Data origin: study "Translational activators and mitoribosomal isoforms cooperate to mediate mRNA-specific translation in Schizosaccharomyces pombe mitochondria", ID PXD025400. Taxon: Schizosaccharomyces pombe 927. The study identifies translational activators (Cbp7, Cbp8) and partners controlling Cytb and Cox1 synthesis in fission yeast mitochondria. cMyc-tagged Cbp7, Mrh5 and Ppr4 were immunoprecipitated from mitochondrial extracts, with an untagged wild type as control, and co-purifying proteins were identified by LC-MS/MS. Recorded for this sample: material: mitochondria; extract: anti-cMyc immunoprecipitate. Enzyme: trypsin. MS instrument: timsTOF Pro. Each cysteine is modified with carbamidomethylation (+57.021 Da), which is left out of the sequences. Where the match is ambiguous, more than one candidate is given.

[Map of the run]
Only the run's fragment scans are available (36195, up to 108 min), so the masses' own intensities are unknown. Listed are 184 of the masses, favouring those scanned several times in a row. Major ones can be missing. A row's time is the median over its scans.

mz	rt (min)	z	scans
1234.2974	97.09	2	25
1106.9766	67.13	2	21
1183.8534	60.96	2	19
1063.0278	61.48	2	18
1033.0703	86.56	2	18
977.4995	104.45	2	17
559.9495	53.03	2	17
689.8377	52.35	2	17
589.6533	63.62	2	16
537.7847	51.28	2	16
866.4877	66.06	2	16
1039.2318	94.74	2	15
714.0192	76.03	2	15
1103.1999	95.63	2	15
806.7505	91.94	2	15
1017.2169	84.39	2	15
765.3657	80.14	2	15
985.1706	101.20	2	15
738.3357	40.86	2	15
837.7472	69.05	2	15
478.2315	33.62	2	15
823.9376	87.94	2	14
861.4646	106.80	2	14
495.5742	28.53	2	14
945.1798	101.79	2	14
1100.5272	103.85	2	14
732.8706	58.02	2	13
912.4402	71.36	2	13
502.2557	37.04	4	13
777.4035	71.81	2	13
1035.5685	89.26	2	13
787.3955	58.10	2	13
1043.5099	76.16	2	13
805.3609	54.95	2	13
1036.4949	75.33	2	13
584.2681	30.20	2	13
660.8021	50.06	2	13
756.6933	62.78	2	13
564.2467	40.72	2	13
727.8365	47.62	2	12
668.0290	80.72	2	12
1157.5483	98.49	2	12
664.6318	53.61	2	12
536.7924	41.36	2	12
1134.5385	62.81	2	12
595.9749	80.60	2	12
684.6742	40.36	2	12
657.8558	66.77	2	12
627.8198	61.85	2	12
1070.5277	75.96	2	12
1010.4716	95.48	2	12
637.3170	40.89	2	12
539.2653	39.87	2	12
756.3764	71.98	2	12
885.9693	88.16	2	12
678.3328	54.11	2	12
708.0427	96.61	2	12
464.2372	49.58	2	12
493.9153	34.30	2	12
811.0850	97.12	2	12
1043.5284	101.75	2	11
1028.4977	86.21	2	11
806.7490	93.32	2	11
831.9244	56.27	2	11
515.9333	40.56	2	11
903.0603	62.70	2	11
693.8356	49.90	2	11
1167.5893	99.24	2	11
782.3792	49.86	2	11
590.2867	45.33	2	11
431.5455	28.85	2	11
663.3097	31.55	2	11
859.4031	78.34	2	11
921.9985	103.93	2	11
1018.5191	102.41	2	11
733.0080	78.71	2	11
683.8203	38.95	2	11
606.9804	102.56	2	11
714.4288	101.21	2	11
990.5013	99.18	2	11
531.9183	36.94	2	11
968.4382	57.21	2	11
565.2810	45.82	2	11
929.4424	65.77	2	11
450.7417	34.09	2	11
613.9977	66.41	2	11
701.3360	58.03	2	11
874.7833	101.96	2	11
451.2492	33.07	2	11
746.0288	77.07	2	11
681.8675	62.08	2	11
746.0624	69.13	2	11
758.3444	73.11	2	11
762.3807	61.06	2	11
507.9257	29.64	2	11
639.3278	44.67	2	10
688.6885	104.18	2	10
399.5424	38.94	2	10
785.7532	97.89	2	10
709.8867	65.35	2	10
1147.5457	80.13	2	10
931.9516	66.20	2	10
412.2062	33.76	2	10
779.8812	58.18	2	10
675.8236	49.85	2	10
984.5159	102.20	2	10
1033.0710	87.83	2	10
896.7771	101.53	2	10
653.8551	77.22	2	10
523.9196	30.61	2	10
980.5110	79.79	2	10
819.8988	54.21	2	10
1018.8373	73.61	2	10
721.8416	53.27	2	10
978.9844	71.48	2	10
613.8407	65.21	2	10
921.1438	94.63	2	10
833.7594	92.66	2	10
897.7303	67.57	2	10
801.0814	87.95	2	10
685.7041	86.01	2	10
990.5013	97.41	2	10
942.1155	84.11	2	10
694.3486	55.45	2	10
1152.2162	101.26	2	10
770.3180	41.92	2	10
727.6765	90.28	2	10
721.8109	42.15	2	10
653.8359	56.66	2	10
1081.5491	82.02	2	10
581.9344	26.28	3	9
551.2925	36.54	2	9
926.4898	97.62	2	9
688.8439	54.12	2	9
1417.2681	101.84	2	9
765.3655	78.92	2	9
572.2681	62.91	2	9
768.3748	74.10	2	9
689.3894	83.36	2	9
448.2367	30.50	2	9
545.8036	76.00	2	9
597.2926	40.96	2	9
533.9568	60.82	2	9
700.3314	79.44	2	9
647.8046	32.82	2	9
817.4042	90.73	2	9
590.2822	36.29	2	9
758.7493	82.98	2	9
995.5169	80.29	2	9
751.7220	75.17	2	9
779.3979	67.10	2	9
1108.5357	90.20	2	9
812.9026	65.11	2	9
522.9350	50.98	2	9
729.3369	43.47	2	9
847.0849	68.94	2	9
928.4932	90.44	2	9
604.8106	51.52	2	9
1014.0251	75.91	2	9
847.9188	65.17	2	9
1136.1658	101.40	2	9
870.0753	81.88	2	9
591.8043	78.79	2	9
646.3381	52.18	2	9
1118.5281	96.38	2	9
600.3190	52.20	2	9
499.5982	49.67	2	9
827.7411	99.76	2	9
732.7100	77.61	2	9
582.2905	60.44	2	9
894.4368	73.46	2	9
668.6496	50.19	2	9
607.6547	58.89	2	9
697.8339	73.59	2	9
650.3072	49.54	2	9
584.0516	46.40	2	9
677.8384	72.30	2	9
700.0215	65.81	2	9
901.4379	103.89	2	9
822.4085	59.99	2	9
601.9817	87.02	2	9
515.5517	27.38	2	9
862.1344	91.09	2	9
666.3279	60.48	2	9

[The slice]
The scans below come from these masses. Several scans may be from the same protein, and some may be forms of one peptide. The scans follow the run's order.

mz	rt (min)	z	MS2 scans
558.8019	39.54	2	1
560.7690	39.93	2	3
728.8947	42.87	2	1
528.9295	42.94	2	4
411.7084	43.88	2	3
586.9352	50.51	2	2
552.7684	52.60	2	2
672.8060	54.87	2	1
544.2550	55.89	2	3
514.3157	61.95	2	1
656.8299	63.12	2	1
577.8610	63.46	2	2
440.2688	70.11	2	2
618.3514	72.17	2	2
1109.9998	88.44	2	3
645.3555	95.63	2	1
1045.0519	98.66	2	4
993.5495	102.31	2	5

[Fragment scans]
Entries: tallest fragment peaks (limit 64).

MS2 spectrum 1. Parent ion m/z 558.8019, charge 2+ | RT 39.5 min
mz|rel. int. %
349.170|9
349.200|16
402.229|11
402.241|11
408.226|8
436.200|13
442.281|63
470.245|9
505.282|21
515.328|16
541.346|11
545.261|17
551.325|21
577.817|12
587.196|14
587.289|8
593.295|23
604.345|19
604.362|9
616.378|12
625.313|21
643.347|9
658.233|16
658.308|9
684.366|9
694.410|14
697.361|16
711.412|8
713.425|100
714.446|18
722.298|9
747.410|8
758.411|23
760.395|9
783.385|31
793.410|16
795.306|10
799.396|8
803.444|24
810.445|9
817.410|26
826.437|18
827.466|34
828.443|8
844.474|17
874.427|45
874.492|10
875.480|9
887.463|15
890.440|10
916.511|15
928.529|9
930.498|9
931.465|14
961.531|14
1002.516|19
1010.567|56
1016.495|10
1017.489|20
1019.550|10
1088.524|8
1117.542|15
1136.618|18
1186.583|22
Annotation: 402.241 y3 | 515.328 y4 | 616.378 y5 | 713.425 y6 | 827.466 y7 | 928.529 y8 | 810.445 y7-NH3 | 697.361 b7-H2O
Possible identities:
  TSTNPTLQVR | 99%
Protein: Mitochondrial cox1 translation regulator ppr4 (ppr4, O14275)

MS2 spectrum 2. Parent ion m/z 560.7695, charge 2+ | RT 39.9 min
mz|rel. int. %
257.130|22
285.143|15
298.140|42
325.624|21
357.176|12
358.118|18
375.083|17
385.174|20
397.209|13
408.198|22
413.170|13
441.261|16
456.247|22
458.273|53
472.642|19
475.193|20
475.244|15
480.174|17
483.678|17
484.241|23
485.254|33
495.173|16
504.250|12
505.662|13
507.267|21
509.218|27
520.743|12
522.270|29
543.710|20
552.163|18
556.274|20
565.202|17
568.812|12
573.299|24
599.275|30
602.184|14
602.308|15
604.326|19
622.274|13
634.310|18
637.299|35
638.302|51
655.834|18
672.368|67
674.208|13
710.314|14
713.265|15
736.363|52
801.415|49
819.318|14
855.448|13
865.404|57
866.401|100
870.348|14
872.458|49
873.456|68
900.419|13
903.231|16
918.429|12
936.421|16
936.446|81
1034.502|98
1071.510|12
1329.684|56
Annotation: 522.270 y4 | 637.299 y5 | 736.363 y6 | 865.404 y7 | 936.446 y8 | 385.174 b4 | 484.241 b5 | 599.275 b6 | 458.273 y4-CH4SO | 504.250 y4-H2O | 573.299 y5-CH4SO | 672.368 y6-CH4SO | 801.415 y7-CH4SO | 918.429 y8-H2O | 357.176 a4 | 456.247 a5 | 298.140 internal PAE | 397.209 internal PAEV
Possible identities:
  SPAEVDIM[Oxidation]SR | 99%
Protein: Uncharacterized peptidase C18A7.01 (SPBC18A7.01, Q9UUD8)

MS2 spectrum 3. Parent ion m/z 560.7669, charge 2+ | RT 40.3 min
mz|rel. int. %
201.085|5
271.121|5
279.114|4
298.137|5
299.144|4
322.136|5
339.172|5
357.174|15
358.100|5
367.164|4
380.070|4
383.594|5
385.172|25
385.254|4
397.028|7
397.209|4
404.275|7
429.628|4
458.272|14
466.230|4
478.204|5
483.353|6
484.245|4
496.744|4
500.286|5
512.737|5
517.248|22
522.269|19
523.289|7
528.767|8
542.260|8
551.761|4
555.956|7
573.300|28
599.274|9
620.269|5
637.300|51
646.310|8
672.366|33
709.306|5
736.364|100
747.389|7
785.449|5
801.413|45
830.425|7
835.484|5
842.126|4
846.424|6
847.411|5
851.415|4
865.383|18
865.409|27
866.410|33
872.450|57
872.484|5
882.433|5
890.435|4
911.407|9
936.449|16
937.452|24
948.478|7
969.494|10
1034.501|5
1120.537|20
The same precursor as scan 2 and at about the same time. The peaks in common include that scan's b4, b5, b6, y4, y5, y6, y7 and y8.
Annotation: 522.269 y4 | 637.300 y5 | 736.364 y6 | 865.409 y7 | 936.449 y8 | 517.248 y9++ | 385.172 b4 | 484.245 b5 | 599.274 b6 | 458.272 y4-CH4SO | 573.300 y5-CH4SO | 620.269 y5-NH3 | 672.366 y6-CH4SO | 801.413 y7-CH4SO | 847.411 y7-H2O | 872.450 y8-CH4SO | 367.164 b4-H2O | 466.230 b5-H2O | 528.767 precursor-CH4SO++ | 551.761 precursor-H2O++ | 1120.537 precursor | 397.209 internal PAEV
Possible identities:
  SPAEVDIM[Oxidation]SR | 99%
Protein: Uncharacterized peptidase C18A7.01 (SPBC18A7.01, Q9UUD8)

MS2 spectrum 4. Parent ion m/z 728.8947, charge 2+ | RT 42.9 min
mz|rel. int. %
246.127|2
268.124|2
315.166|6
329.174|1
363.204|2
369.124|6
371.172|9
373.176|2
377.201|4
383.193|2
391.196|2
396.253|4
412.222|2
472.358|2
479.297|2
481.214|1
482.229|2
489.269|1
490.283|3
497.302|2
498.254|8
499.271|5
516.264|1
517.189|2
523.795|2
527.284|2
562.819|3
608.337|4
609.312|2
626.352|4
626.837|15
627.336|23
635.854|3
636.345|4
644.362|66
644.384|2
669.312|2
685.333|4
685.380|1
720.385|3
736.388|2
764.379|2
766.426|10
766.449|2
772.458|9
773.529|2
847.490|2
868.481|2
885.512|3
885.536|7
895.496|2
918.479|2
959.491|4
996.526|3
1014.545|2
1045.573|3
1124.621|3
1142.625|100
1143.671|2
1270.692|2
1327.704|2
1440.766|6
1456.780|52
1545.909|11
Annotation: 377.201 y3 | 490.283 y4 | 644.362 y6 | 772.458 y7 | 885.536 y8 | 1045.573 y9 | 1142.625 y10 | 1270.692 y11 | 635.854 y11++ | 685.380 y12++ | 315.166 b3 | 412.222 b4 | 685.333 b6 | 626.352 y6-H2O | 627.336 y6-NH3 | 1124.621 y10-H2O | 562.819 y10-H2O++ | 626.837 y11-H2O++ | 720.385 precursor-NH3++ | 1456.780 precursor | 498.254 internal PGITE | 499.271 internal PCIK
Possible identities:
  SVQPCIKPGITEK | 99%
Protein: Uncharacterized peptidase C18A7.01 (SPBC18A7.01, Q9UUD8)

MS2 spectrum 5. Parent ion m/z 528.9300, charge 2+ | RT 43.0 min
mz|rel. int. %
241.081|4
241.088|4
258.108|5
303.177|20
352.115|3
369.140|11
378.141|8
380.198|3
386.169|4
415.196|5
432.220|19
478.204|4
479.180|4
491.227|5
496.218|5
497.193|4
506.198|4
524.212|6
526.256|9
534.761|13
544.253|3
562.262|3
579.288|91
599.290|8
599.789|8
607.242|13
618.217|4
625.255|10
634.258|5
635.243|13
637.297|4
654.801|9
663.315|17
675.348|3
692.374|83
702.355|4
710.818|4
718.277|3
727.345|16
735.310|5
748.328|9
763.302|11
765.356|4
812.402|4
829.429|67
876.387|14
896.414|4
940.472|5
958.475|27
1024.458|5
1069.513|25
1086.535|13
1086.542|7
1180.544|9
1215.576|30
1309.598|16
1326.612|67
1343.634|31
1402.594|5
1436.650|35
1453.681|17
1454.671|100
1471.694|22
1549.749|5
Annotation: nothing assigned
Possible identities: none found

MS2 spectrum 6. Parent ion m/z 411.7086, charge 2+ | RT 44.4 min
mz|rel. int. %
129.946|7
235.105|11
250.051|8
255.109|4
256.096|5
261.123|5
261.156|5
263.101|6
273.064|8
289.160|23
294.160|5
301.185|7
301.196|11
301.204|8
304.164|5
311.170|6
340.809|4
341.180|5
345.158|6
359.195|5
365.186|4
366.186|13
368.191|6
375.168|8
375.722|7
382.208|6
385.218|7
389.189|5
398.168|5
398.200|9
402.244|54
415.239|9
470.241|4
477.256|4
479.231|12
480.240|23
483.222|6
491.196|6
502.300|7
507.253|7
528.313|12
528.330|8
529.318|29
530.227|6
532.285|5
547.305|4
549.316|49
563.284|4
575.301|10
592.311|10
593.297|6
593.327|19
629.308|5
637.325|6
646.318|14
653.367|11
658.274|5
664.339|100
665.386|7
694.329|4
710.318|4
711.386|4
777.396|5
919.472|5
Annotation: 289.160 y2 | 402.244 y3 | 549.316 y4 | 664.339 y5 | 385.218 y3-NH3 | 532.285 y4-NH3 | 256.096 b3-H2O
Possible identities:
  GTDFLNR | 95%
Protein: Uncharacterized peptidase C18A7.01 (SPBC18A7.01, Q9UUD8)

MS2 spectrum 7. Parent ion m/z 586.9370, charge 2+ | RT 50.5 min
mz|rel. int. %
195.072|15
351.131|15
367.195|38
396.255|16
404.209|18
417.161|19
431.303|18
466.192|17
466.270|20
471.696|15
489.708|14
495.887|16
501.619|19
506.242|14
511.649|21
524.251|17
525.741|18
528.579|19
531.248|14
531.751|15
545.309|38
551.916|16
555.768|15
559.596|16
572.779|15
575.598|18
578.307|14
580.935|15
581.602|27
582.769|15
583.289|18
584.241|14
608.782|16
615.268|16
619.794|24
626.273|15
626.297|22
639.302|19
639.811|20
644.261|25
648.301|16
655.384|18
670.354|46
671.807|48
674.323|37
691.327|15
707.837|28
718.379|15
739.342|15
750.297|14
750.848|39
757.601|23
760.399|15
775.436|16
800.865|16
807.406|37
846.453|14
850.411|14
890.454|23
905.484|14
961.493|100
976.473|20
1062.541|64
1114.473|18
Annotation: nothing assigned
Possible identities: no confident match

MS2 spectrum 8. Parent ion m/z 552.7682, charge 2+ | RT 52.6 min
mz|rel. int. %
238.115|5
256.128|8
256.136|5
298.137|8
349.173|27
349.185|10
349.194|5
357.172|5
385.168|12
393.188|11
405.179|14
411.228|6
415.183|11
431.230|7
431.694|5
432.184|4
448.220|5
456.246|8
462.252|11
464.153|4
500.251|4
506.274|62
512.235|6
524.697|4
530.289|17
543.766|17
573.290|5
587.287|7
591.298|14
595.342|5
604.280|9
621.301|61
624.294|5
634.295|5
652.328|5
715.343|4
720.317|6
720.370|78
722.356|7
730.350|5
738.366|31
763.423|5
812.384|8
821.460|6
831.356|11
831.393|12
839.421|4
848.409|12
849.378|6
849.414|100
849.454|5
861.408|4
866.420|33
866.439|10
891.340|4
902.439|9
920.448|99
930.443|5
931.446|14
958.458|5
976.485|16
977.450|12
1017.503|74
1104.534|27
Against scan 3, the neutral mass is about 16.00 Da lighter. Shared peaks include that scan's b4. Moved by the same mass: that scan's y4 to 506.274, y5 to 621.301, y6 to 720.370, y7 to 849.414, y8 to 920.448.
Annotation: 393.188 y3 | 506.274 y4 | 621.301 y5 | 720.370 y6 | 849.414 y7 | 920.448 y8 | 1017.503 y9 | 256.128 b3 | 385.168 b4 | 604.280 y5-NH3 | 831.393 y7-H2O | 902.439 y8-H2O | 500.251 y9-H2O++ | 238.115 b3-H2O | 543.766 precursor-H2O++ | 1104.534 precursor | 298.137 internal PAE | 415.183 internal AEVD | 512.235 internal PAEVD
Possible identities:
  SPAEVDIMSR | 99%
Protein: Uncharacterized peptidase C18A7.01 (SPBC18A7.01, Q9UUD8)

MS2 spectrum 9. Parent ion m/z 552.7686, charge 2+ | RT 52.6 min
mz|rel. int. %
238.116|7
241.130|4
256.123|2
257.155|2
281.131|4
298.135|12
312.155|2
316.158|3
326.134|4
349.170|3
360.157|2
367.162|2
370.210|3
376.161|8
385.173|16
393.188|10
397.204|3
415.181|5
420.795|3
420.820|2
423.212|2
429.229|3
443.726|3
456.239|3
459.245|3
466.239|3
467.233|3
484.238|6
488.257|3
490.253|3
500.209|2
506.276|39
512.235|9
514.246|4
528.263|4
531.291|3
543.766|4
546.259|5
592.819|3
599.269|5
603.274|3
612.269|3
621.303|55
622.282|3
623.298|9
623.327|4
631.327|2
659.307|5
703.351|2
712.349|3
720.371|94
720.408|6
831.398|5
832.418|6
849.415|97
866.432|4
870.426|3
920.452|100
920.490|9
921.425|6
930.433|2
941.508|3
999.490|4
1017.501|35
Same precursor as scan 8 and at about the same time. Recurring here: scan 8's b4, y3, y4, y5, y6, y7, y8 and y9.
Annotation: 393.188 y3 | 506.276 y4 | 621.303 y5 | 720.371 y6 | 849.415 y7 | 920.452 y8 | 1017.501 y9 | 385.173 b4 | 484.238 b5 | 599.269 b6 | 712.349 b7 | 930.433 b9 | 376.161 y3-NH3 | 488.257 y4-H2O | 703.351 y6-NH3 | 831.398 y7-H2O | 999.490 y9-H2O | 238.116 b3-H2O | 367.162 b4-H2O | 543.766 precursor-H2O++ | 360.157 internal DIM | 415.181 internal AEVD | 512.235 internal PAEVD
Possible identities:
  SPAEVDIMSR | 99%
Protein: Uncharacterized peptidase C18A7.01 (SPBC18A7.01, Q9UUD8)

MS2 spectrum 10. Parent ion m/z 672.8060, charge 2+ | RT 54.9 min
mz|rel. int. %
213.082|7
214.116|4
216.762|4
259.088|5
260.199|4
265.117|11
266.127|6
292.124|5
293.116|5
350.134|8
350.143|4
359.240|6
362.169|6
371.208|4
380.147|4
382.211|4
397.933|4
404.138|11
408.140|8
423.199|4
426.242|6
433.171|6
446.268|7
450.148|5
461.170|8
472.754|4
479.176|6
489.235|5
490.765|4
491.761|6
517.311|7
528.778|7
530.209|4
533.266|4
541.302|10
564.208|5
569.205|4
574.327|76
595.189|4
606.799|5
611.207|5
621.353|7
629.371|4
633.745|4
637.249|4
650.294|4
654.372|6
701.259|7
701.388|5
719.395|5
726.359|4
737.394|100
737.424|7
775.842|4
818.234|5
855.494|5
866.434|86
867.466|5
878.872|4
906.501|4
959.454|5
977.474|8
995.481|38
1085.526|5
Annotation: 359.240 y3 | 446.268 y4 | 517.311 y5 | 574.327 y6 | 737.394 y7 | 866.434 y8 | 995.481 y9 | 350.134 b3 | 479.176 b4 | 977.474 y9-H2O | 489.235 y9-H2O++ | 461.170 b4-H2O | 408.140 internal DYE
Possible identities:
  ADYEEYGASIAR | 99%
Protein: Actin-related protein 3 (act2, P32390)

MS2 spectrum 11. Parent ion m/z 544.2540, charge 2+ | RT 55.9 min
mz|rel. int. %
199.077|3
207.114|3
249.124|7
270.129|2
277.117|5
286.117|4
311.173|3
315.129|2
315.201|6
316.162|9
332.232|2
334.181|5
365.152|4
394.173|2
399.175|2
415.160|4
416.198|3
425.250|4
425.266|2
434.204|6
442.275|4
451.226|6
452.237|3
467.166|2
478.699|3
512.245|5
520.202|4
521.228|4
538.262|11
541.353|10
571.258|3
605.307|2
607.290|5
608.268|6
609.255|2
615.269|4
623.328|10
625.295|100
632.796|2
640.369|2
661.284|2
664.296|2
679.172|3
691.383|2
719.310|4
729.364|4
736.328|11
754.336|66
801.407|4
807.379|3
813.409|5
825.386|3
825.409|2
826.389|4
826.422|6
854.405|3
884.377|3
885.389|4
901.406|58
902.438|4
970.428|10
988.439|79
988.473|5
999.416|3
Annotation: 451.226 y3 | 538.262 y4 | 625.295 y5 | 754.336 y6 | 901.406 y7 | 988.439 y8 | 434.204 y3-NH3 | 607.290 y5-H2O | 608.268 y5-NH3 | 736.328 y6-H2O | 884.377 y7-NH3 | 970.428 y8-H2O | 316.162 b3-H2O | 249.124 internal FE-CO | 277.117 internal FE
Possible identities:
  VSFESSFER | 99%
Protein: Uncharacterized peptidase C18A7.01 (SPBC18A7.01, Q9UUD8)

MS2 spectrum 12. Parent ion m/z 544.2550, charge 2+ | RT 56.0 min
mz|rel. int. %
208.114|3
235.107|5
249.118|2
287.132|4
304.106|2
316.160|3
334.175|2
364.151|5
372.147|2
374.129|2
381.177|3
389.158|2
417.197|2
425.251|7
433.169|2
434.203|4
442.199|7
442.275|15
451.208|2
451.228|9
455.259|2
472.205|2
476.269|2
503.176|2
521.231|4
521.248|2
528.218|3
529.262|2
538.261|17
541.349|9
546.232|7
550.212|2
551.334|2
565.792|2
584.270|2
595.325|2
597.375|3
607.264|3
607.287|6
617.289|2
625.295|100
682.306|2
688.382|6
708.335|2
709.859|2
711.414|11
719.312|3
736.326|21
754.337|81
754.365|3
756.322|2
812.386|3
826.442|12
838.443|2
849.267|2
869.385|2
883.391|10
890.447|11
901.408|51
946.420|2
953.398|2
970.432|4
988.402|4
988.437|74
The same precursor as scan 11 and at about the same time. Recurring here: scan 11's y3, y4, y5, y6, y7 and y8.
Annotation: 451.228 y3 | 538.261 y4 | 625.295 y5 | 754.337 y6 | 901.408 y7 | 451.208 y7++ | 988.437 y8 | 334.175 b3 | 287.132 y2-NH3 | 434.203 y3-NH3 | 521.231 y4-NH3 | 607.287 y5-H2O | 736.326 y6-H2O | 883.391 y7-H2O | 442.199 y7-H2O++ | 970.432 y8-H2O | 316.160 b3-H2O | 235.107 internal SF | 364.151 internal SFE
Possible identities:
  VSFESSFER | 99%
Protein: Uncharacterized peptidase C18A7.01 (SPBC18A7.01, Q9UUD8)

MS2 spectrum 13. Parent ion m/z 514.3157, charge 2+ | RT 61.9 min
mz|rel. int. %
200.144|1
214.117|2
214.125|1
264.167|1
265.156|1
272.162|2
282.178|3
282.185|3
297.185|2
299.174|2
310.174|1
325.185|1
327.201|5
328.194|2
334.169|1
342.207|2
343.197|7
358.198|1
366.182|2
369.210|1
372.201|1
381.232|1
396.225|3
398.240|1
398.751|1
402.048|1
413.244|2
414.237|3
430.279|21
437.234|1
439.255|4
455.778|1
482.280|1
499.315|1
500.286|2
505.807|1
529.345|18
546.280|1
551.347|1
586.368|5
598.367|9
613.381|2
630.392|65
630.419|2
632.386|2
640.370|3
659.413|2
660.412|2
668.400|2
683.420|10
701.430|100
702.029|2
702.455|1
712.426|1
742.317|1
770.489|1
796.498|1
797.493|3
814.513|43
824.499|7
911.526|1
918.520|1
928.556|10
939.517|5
Annotation: 430.279 y4 | 529.345 y5 | 630.392 y6 | 701.430 y7 | 814.513 y8 | 928.556 y9 | 214.117 b2 | 327.201 b3 | 398.240 b4 | 683.420 y7-H2O | 796.498 y8-H2O | 797.493 y8-NH3 | 398.751 y8-H2O++ | 911.526 y9-NH3 | 455.778 y9-H2O++ | 310.174 b3-NH3 | 505.807 precursor-NH3++ | 272.162 internal ATV | 299.174 internal NIA | 343.197 internal ATVA
Possible identities:
  VNIATVAAIR | 99%
Protein: Uncharacterized peptidase C18A7.01 (SPBC18A7.01, Q9UUD8)

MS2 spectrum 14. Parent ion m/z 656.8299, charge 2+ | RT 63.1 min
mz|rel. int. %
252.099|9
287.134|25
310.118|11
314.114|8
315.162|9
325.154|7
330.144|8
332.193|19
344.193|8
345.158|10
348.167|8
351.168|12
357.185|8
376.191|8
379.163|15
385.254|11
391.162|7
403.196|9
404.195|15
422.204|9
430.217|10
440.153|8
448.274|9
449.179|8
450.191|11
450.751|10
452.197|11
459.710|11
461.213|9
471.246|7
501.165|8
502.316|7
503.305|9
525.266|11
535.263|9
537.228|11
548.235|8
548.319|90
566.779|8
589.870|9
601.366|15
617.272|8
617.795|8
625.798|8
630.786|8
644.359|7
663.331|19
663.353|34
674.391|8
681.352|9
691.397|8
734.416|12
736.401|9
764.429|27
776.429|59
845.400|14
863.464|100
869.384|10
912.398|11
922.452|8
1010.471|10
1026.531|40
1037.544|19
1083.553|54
Annotation: 385.254 y3 | 548.319 y4 | 663.353 y5 | 776.429 y6 | 863.464 y7 | 1026.531 y8 | 1083.553 y9 | 287.134 b4 | 450.191 b5 | 537.228 b6 | 422.204 a5 | 379.163 internal SAGY
Possible identities:
  ASAGYSLDYPIR | 99%
Protein: Actin-related protein 3 (act2, P32390)

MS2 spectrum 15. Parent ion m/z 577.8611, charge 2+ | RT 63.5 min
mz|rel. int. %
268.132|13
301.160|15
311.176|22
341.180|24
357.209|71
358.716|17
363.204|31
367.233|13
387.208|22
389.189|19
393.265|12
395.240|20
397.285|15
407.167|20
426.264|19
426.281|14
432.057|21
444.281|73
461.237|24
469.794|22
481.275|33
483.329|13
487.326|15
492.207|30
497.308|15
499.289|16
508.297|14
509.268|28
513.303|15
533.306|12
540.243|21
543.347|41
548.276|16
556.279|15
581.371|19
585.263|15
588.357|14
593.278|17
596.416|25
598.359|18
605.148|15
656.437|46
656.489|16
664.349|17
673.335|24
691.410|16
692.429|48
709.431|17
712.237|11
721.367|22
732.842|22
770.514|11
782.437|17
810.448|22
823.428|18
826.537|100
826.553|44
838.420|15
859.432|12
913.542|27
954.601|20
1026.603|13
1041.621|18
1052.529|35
Annotation: 444.281 y4 | 543.347 y5 | 656.437 y6 | 826.537 y8 | 954.601 y9 | 1041.621 y10 | 499.289 b5 | 426.264 y4-H2O | 311.176 b3-H2O | 481.275 b5-H2O
Possible identities:
  ISQGILVPTVK | 99%
Protein: Mitochondrial cox1 translation regulator ppr4 (ppr4, O14275)

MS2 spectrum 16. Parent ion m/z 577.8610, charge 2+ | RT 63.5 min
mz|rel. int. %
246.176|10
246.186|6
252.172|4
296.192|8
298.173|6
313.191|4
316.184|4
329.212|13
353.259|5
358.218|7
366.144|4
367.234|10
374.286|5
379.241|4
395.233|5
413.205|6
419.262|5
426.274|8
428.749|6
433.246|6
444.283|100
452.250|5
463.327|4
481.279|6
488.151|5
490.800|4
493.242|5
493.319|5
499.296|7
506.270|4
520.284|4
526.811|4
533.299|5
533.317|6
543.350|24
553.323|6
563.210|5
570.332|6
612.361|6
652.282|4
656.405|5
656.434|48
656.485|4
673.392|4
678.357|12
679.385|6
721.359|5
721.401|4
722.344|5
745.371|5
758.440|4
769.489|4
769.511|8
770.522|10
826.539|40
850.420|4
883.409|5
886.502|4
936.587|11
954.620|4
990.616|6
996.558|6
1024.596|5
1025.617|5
Same precursor as scan 15 and at about the same time. The peaks in common include that scan's b5, y4, y5, y6 and y8.
Annotation: 444.283 y4 | 543.350 y5 | 656.434 y6 | 769.511 y7 | 826.539 y8 | 499.296 b5 | 612.361 b6 | 329.212 y3-H2O | 426.274 y4-H2O | 936.587 y9-H2O | 1024.596 y10-NH3 | 481.279 b5-H2O | 990.616 b10-H2O
Possible identities:
  ISQGILVPTVK | 99%
Protein: Mitochondrial cox1 translation regulator ppr4 (ppr4, O14275)

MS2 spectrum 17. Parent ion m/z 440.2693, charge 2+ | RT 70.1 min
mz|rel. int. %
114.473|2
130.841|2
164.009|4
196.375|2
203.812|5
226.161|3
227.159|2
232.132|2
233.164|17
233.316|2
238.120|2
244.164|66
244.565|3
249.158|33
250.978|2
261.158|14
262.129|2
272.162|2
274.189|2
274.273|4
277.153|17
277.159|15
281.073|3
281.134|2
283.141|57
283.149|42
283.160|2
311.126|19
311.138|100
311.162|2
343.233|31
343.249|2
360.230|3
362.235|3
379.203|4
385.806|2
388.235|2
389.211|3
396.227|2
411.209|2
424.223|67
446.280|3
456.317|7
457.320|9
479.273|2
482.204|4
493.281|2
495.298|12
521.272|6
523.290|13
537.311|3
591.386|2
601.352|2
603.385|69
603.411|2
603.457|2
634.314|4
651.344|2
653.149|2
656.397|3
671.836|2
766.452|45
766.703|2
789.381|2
Annotation: 244.164 y2 | 343.233 y3 | 456.317 y4 | 603.385 y5 | 766.452 y6 | 277.153 b2 | 424.223 b3 | 537.311 b4 | 249.158 a2 | 396.227 a3 | 233.164 internal FL-CO | 261.158 internal FL | 283.141 internal YF-CO | 311.138 internal YF | 360.230 internal FLV | 523.290 internal YFLV
Possible identities:
  IYFLVPK | 99%
Protein: Uncharacterized peptidase C18A7.01 (SPBC18A7.01, Q9UUD8)

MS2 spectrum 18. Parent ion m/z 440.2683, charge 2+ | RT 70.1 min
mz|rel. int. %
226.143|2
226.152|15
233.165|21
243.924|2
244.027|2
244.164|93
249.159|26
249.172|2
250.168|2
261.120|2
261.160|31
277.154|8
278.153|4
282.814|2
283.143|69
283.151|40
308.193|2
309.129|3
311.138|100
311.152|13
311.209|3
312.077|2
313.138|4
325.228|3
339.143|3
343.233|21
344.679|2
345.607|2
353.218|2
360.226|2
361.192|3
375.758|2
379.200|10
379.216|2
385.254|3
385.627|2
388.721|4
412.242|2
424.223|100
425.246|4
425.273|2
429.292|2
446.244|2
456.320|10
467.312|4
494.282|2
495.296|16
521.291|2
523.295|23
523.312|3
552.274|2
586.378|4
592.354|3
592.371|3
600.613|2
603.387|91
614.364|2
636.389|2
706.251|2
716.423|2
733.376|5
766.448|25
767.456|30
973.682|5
The same precursor as scan 17 and at about the same time. Recurring here: scan 17's b2, b3, y2, y3, y4, y5 and y6.
Annotation: 244.164 y2 | 343.233 y3 | 456.320 y4 | 603.387 y5 | 766.448 y6 | 277.154 b2 | 424.223 b3 | 249.159 a2 | 233.165 internal FL-CO | 261.160 internal FL | 283.143 internal YF-CO | 311.138 internal YF | 360.226 internal FLV | 523.295 internal YFLV
Possible identities:
  IYFLVPK | 99%
Protein: Uncharacterized peptidase C18A7.01 (SPBC18A7.01, Q9UUD8)

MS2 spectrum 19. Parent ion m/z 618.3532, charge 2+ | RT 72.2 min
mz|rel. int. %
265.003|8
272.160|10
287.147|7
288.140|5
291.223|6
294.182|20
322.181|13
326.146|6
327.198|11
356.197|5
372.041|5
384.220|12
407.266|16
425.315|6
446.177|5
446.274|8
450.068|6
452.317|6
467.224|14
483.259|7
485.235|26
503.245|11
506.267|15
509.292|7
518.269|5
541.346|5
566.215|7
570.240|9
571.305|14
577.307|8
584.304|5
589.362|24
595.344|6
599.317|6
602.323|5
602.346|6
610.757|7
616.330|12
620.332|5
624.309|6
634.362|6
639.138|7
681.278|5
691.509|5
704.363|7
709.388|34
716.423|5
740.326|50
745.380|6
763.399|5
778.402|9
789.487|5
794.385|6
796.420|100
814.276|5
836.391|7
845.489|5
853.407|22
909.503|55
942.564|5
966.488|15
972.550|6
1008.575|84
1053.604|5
Annotation: 294.182 y2 | 407.266 y3 | 595.344 y5 | 709.388 y7 | 796.420 y8 | 909.503 y9 | 1008.575 y10 | 327.198 b3 | 634.362 y6-H2O | 778.402 y8-H2O
Possible identities:
  NIVLSGGSTLFK | 99%
Protein: Actin-related protein 3 (act2, P32390)
Further peaks fit a co-eluting peptide: TGLILSDTDFR [z=2] - 272.160 b3 | 740.326 y6 | 853.407 y7 | 966.488 y8

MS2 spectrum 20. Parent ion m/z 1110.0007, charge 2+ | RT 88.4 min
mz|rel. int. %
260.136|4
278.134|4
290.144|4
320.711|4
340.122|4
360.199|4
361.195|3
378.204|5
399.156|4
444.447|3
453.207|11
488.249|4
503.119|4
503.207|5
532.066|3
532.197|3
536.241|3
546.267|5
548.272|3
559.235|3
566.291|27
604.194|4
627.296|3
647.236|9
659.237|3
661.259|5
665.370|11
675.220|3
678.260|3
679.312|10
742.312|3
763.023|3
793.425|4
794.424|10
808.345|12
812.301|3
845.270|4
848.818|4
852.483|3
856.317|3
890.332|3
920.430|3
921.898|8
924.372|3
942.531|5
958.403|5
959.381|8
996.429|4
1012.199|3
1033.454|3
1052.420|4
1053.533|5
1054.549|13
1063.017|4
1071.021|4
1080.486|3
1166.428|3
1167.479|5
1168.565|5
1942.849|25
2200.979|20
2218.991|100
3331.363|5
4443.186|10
Annotation: 290.144 y2 | 453.207 y3 | 566.291 y4 | 665.370 y5 | 793.425 y6 | 1053.533 y8 | 1942.849 y15 | 378.204 b3 | 679.312 b5 | 808.345 b6 | 1052.420 b8 | 548.272 y4-H2O | 360.199 b3-H2O | 546.267 b4-H2O | 2218.991 precursor | 488.249 internal PYQV
Possible identities:
  YITWDEDENPYQVLYDR | 99%
Protein: Uncharacterized peptidase C18A7.01 (SPBC18A7.01, Q9UUD8)

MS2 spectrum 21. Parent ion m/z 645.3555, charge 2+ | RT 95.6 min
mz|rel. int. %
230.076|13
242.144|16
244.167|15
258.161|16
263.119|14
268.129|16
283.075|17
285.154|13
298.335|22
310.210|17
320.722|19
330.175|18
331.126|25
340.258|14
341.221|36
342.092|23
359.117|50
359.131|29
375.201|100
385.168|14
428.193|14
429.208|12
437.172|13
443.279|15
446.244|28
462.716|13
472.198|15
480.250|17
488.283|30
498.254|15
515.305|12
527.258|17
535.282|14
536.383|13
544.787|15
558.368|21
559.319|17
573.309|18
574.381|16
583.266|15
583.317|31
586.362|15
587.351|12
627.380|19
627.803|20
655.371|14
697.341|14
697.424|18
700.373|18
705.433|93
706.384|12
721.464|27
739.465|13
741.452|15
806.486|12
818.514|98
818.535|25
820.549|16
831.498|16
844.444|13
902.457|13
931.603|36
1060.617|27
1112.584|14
Annotation: 558.368 y5 | 705.433 y6 | 818.514 y7 | 931.603 y8 | 230.076 b2 | 359.117 b3 | 472.198 b4 | 342.092 b3-NH3 | 331.126 a3 | 341.221 internal NLL | 375.201 internal LFN | 488.283 internal ILFN
Possible identities:
  DNEILFNLLAK | 99%
Protein: Mitochondrial cox1 translation regulator ppr4 (ppr4, O14275)

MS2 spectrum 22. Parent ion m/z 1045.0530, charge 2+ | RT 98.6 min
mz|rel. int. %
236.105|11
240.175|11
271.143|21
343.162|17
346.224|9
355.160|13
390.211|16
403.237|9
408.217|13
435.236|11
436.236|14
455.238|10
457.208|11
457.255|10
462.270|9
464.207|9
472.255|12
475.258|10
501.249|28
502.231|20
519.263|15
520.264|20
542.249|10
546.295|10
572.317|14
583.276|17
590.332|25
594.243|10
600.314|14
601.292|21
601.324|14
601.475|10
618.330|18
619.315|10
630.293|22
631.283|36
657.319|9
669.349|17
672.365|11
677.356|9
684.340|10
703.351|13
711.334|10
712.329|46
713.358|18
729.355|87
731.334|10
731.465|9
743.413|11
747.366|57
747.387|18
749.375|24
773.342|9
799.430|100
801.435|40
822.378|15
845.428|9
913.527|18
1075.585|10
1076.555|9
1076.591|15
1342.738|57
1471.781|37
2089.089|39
Annotation: 799.430 y7 | 1075.585 y9 | 1342.738 y12 | 1471.781 y13 | 271.143 b3 | 519.263 b5 | 618.330 b6 | 747.366 b7 | 501.249 b5-H2O | 502.231 b5-NH3 | 600.314 b6-H2O | 601.292 b6-NH3 | 729.355 b7-H2O | 590.332 a6
Possible identities:
  GNVFTVEPGIYIPDEIGIR | 90%
Protein: Uncharacterized peptidase C18A7.01 (SPBC18A7.01, Q9UUD8)

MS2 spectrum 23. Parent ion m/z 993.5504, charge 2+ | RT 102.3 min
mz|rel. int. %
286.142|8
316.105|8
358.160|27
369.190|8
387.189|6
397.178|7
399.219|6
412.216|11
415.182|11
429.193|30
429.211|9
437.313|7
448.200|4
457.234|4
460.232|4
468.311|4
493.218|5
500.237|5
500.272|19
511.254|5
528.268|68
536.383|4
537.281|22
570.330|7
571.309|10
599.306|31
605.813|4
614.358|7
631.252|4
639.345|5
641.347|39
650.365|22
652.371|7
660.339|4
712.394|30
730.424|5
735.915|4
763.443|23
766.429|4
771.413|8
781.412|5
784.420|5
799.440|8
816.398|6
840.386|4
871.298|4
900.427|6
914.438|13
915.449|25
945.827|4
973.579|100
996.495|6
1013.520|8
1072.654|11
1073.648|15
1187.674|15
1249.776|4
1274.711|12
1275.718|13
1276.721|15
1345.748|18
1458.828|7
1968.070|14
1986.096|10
Annotation: 537.281 y4 | 650.365 y5 | 763.443 y6 | 973.579 y8 | 1072.654 y9 | 1187.674 y10 | 1274.711 y11 | 1345.748 y12 | 1458.828 y13 | 358.160 b3 | 429.193 b4 | 528.268 b5 | 641.347 b6 | 712.394 b7 | 914.438 b9 | 1013.520 b10 | 781.412 b8-H2O | 500.272 a5 | 1986.096 precursor | 286.142 internal DAV | 387.189 internal LASD | 415.182 internal EDAV | 437.313 internal PILL | 1275.718 y11 iso1 | 1276.721 y11 iso2
Possible identities:
  IEDAVLASDVPILLTNFR | 99%
Protein: Uncharacterized peptidase C18A7.01 (SPBC18A7.01, Q9UUD8)

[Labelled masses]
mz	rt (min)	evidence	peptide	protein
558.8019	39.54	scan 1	TSTNPTLQVR	ppr4
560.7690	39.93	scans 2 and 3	SPAEVDIM[Oxidation]SR	SPBC18A7.01
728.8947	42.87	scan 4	SVQPCIKPGITEK	SPBC18A7.01
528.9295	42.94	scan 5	unknown	-
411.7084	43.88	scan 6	GTDFLNR	SPBC18A7.01
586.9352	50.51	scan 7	unknown	-
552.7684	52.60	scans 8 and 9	SPAEVDIMSR	SPBC18A7.01
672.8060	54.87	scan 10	ADYEEYGASIAR	act2
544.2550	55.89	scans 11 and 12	VSFESSFER	SPBC18A7.01
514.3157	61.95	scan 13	VNIATVAAIR	SPBC18A7.01
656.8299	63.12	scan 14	ASAGYSLDYPIR	act2
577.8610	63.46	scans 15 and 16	ISQGILVPTVK	ppr4
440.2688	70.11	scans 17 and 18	IYFLVPK	SPBC18A7.01
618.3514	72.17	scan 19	NIVLSGGSTLFK	act2
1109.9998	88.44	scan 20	YITWDEDENPYQVLYDR	SPBC18A7.01
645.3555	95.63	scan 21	DNEILFNLLAK	ppr4
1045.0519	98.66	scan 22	GNVFTVEPGIYIPDEIGIR	SPBC18A7.01
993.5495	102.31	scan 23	IEDAVLASDVPILLTNFR	SPBC18A7.01

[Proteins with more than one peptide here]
- Scans 1, 15, 16 and 21: 3 peptides of Mitochondrial cox1 translation regulator ppr4 (ppr4, O14275). These scans cover residues 98-107, 902-912 and 920-930 of its 931 residues.
- Scans 2, 3, 4, 6, 8, 9, 11, 12, 13, 17, 18, 20, 22 and 23: 9 peptides of Uncharacterized peptidase C18A7.01 (SPBC18A7.01, Q9UUD8). These scans cover residues 2-17, 141-147, 165-181, 223-255 and 408-444 of its 451 residues.
- Scans 10, 14 and 19: 3 peptides of Actin-related protein 3 (act2, P32390). These scans cover residues 84-95, 329-340 and 407-418 of its 427 residues.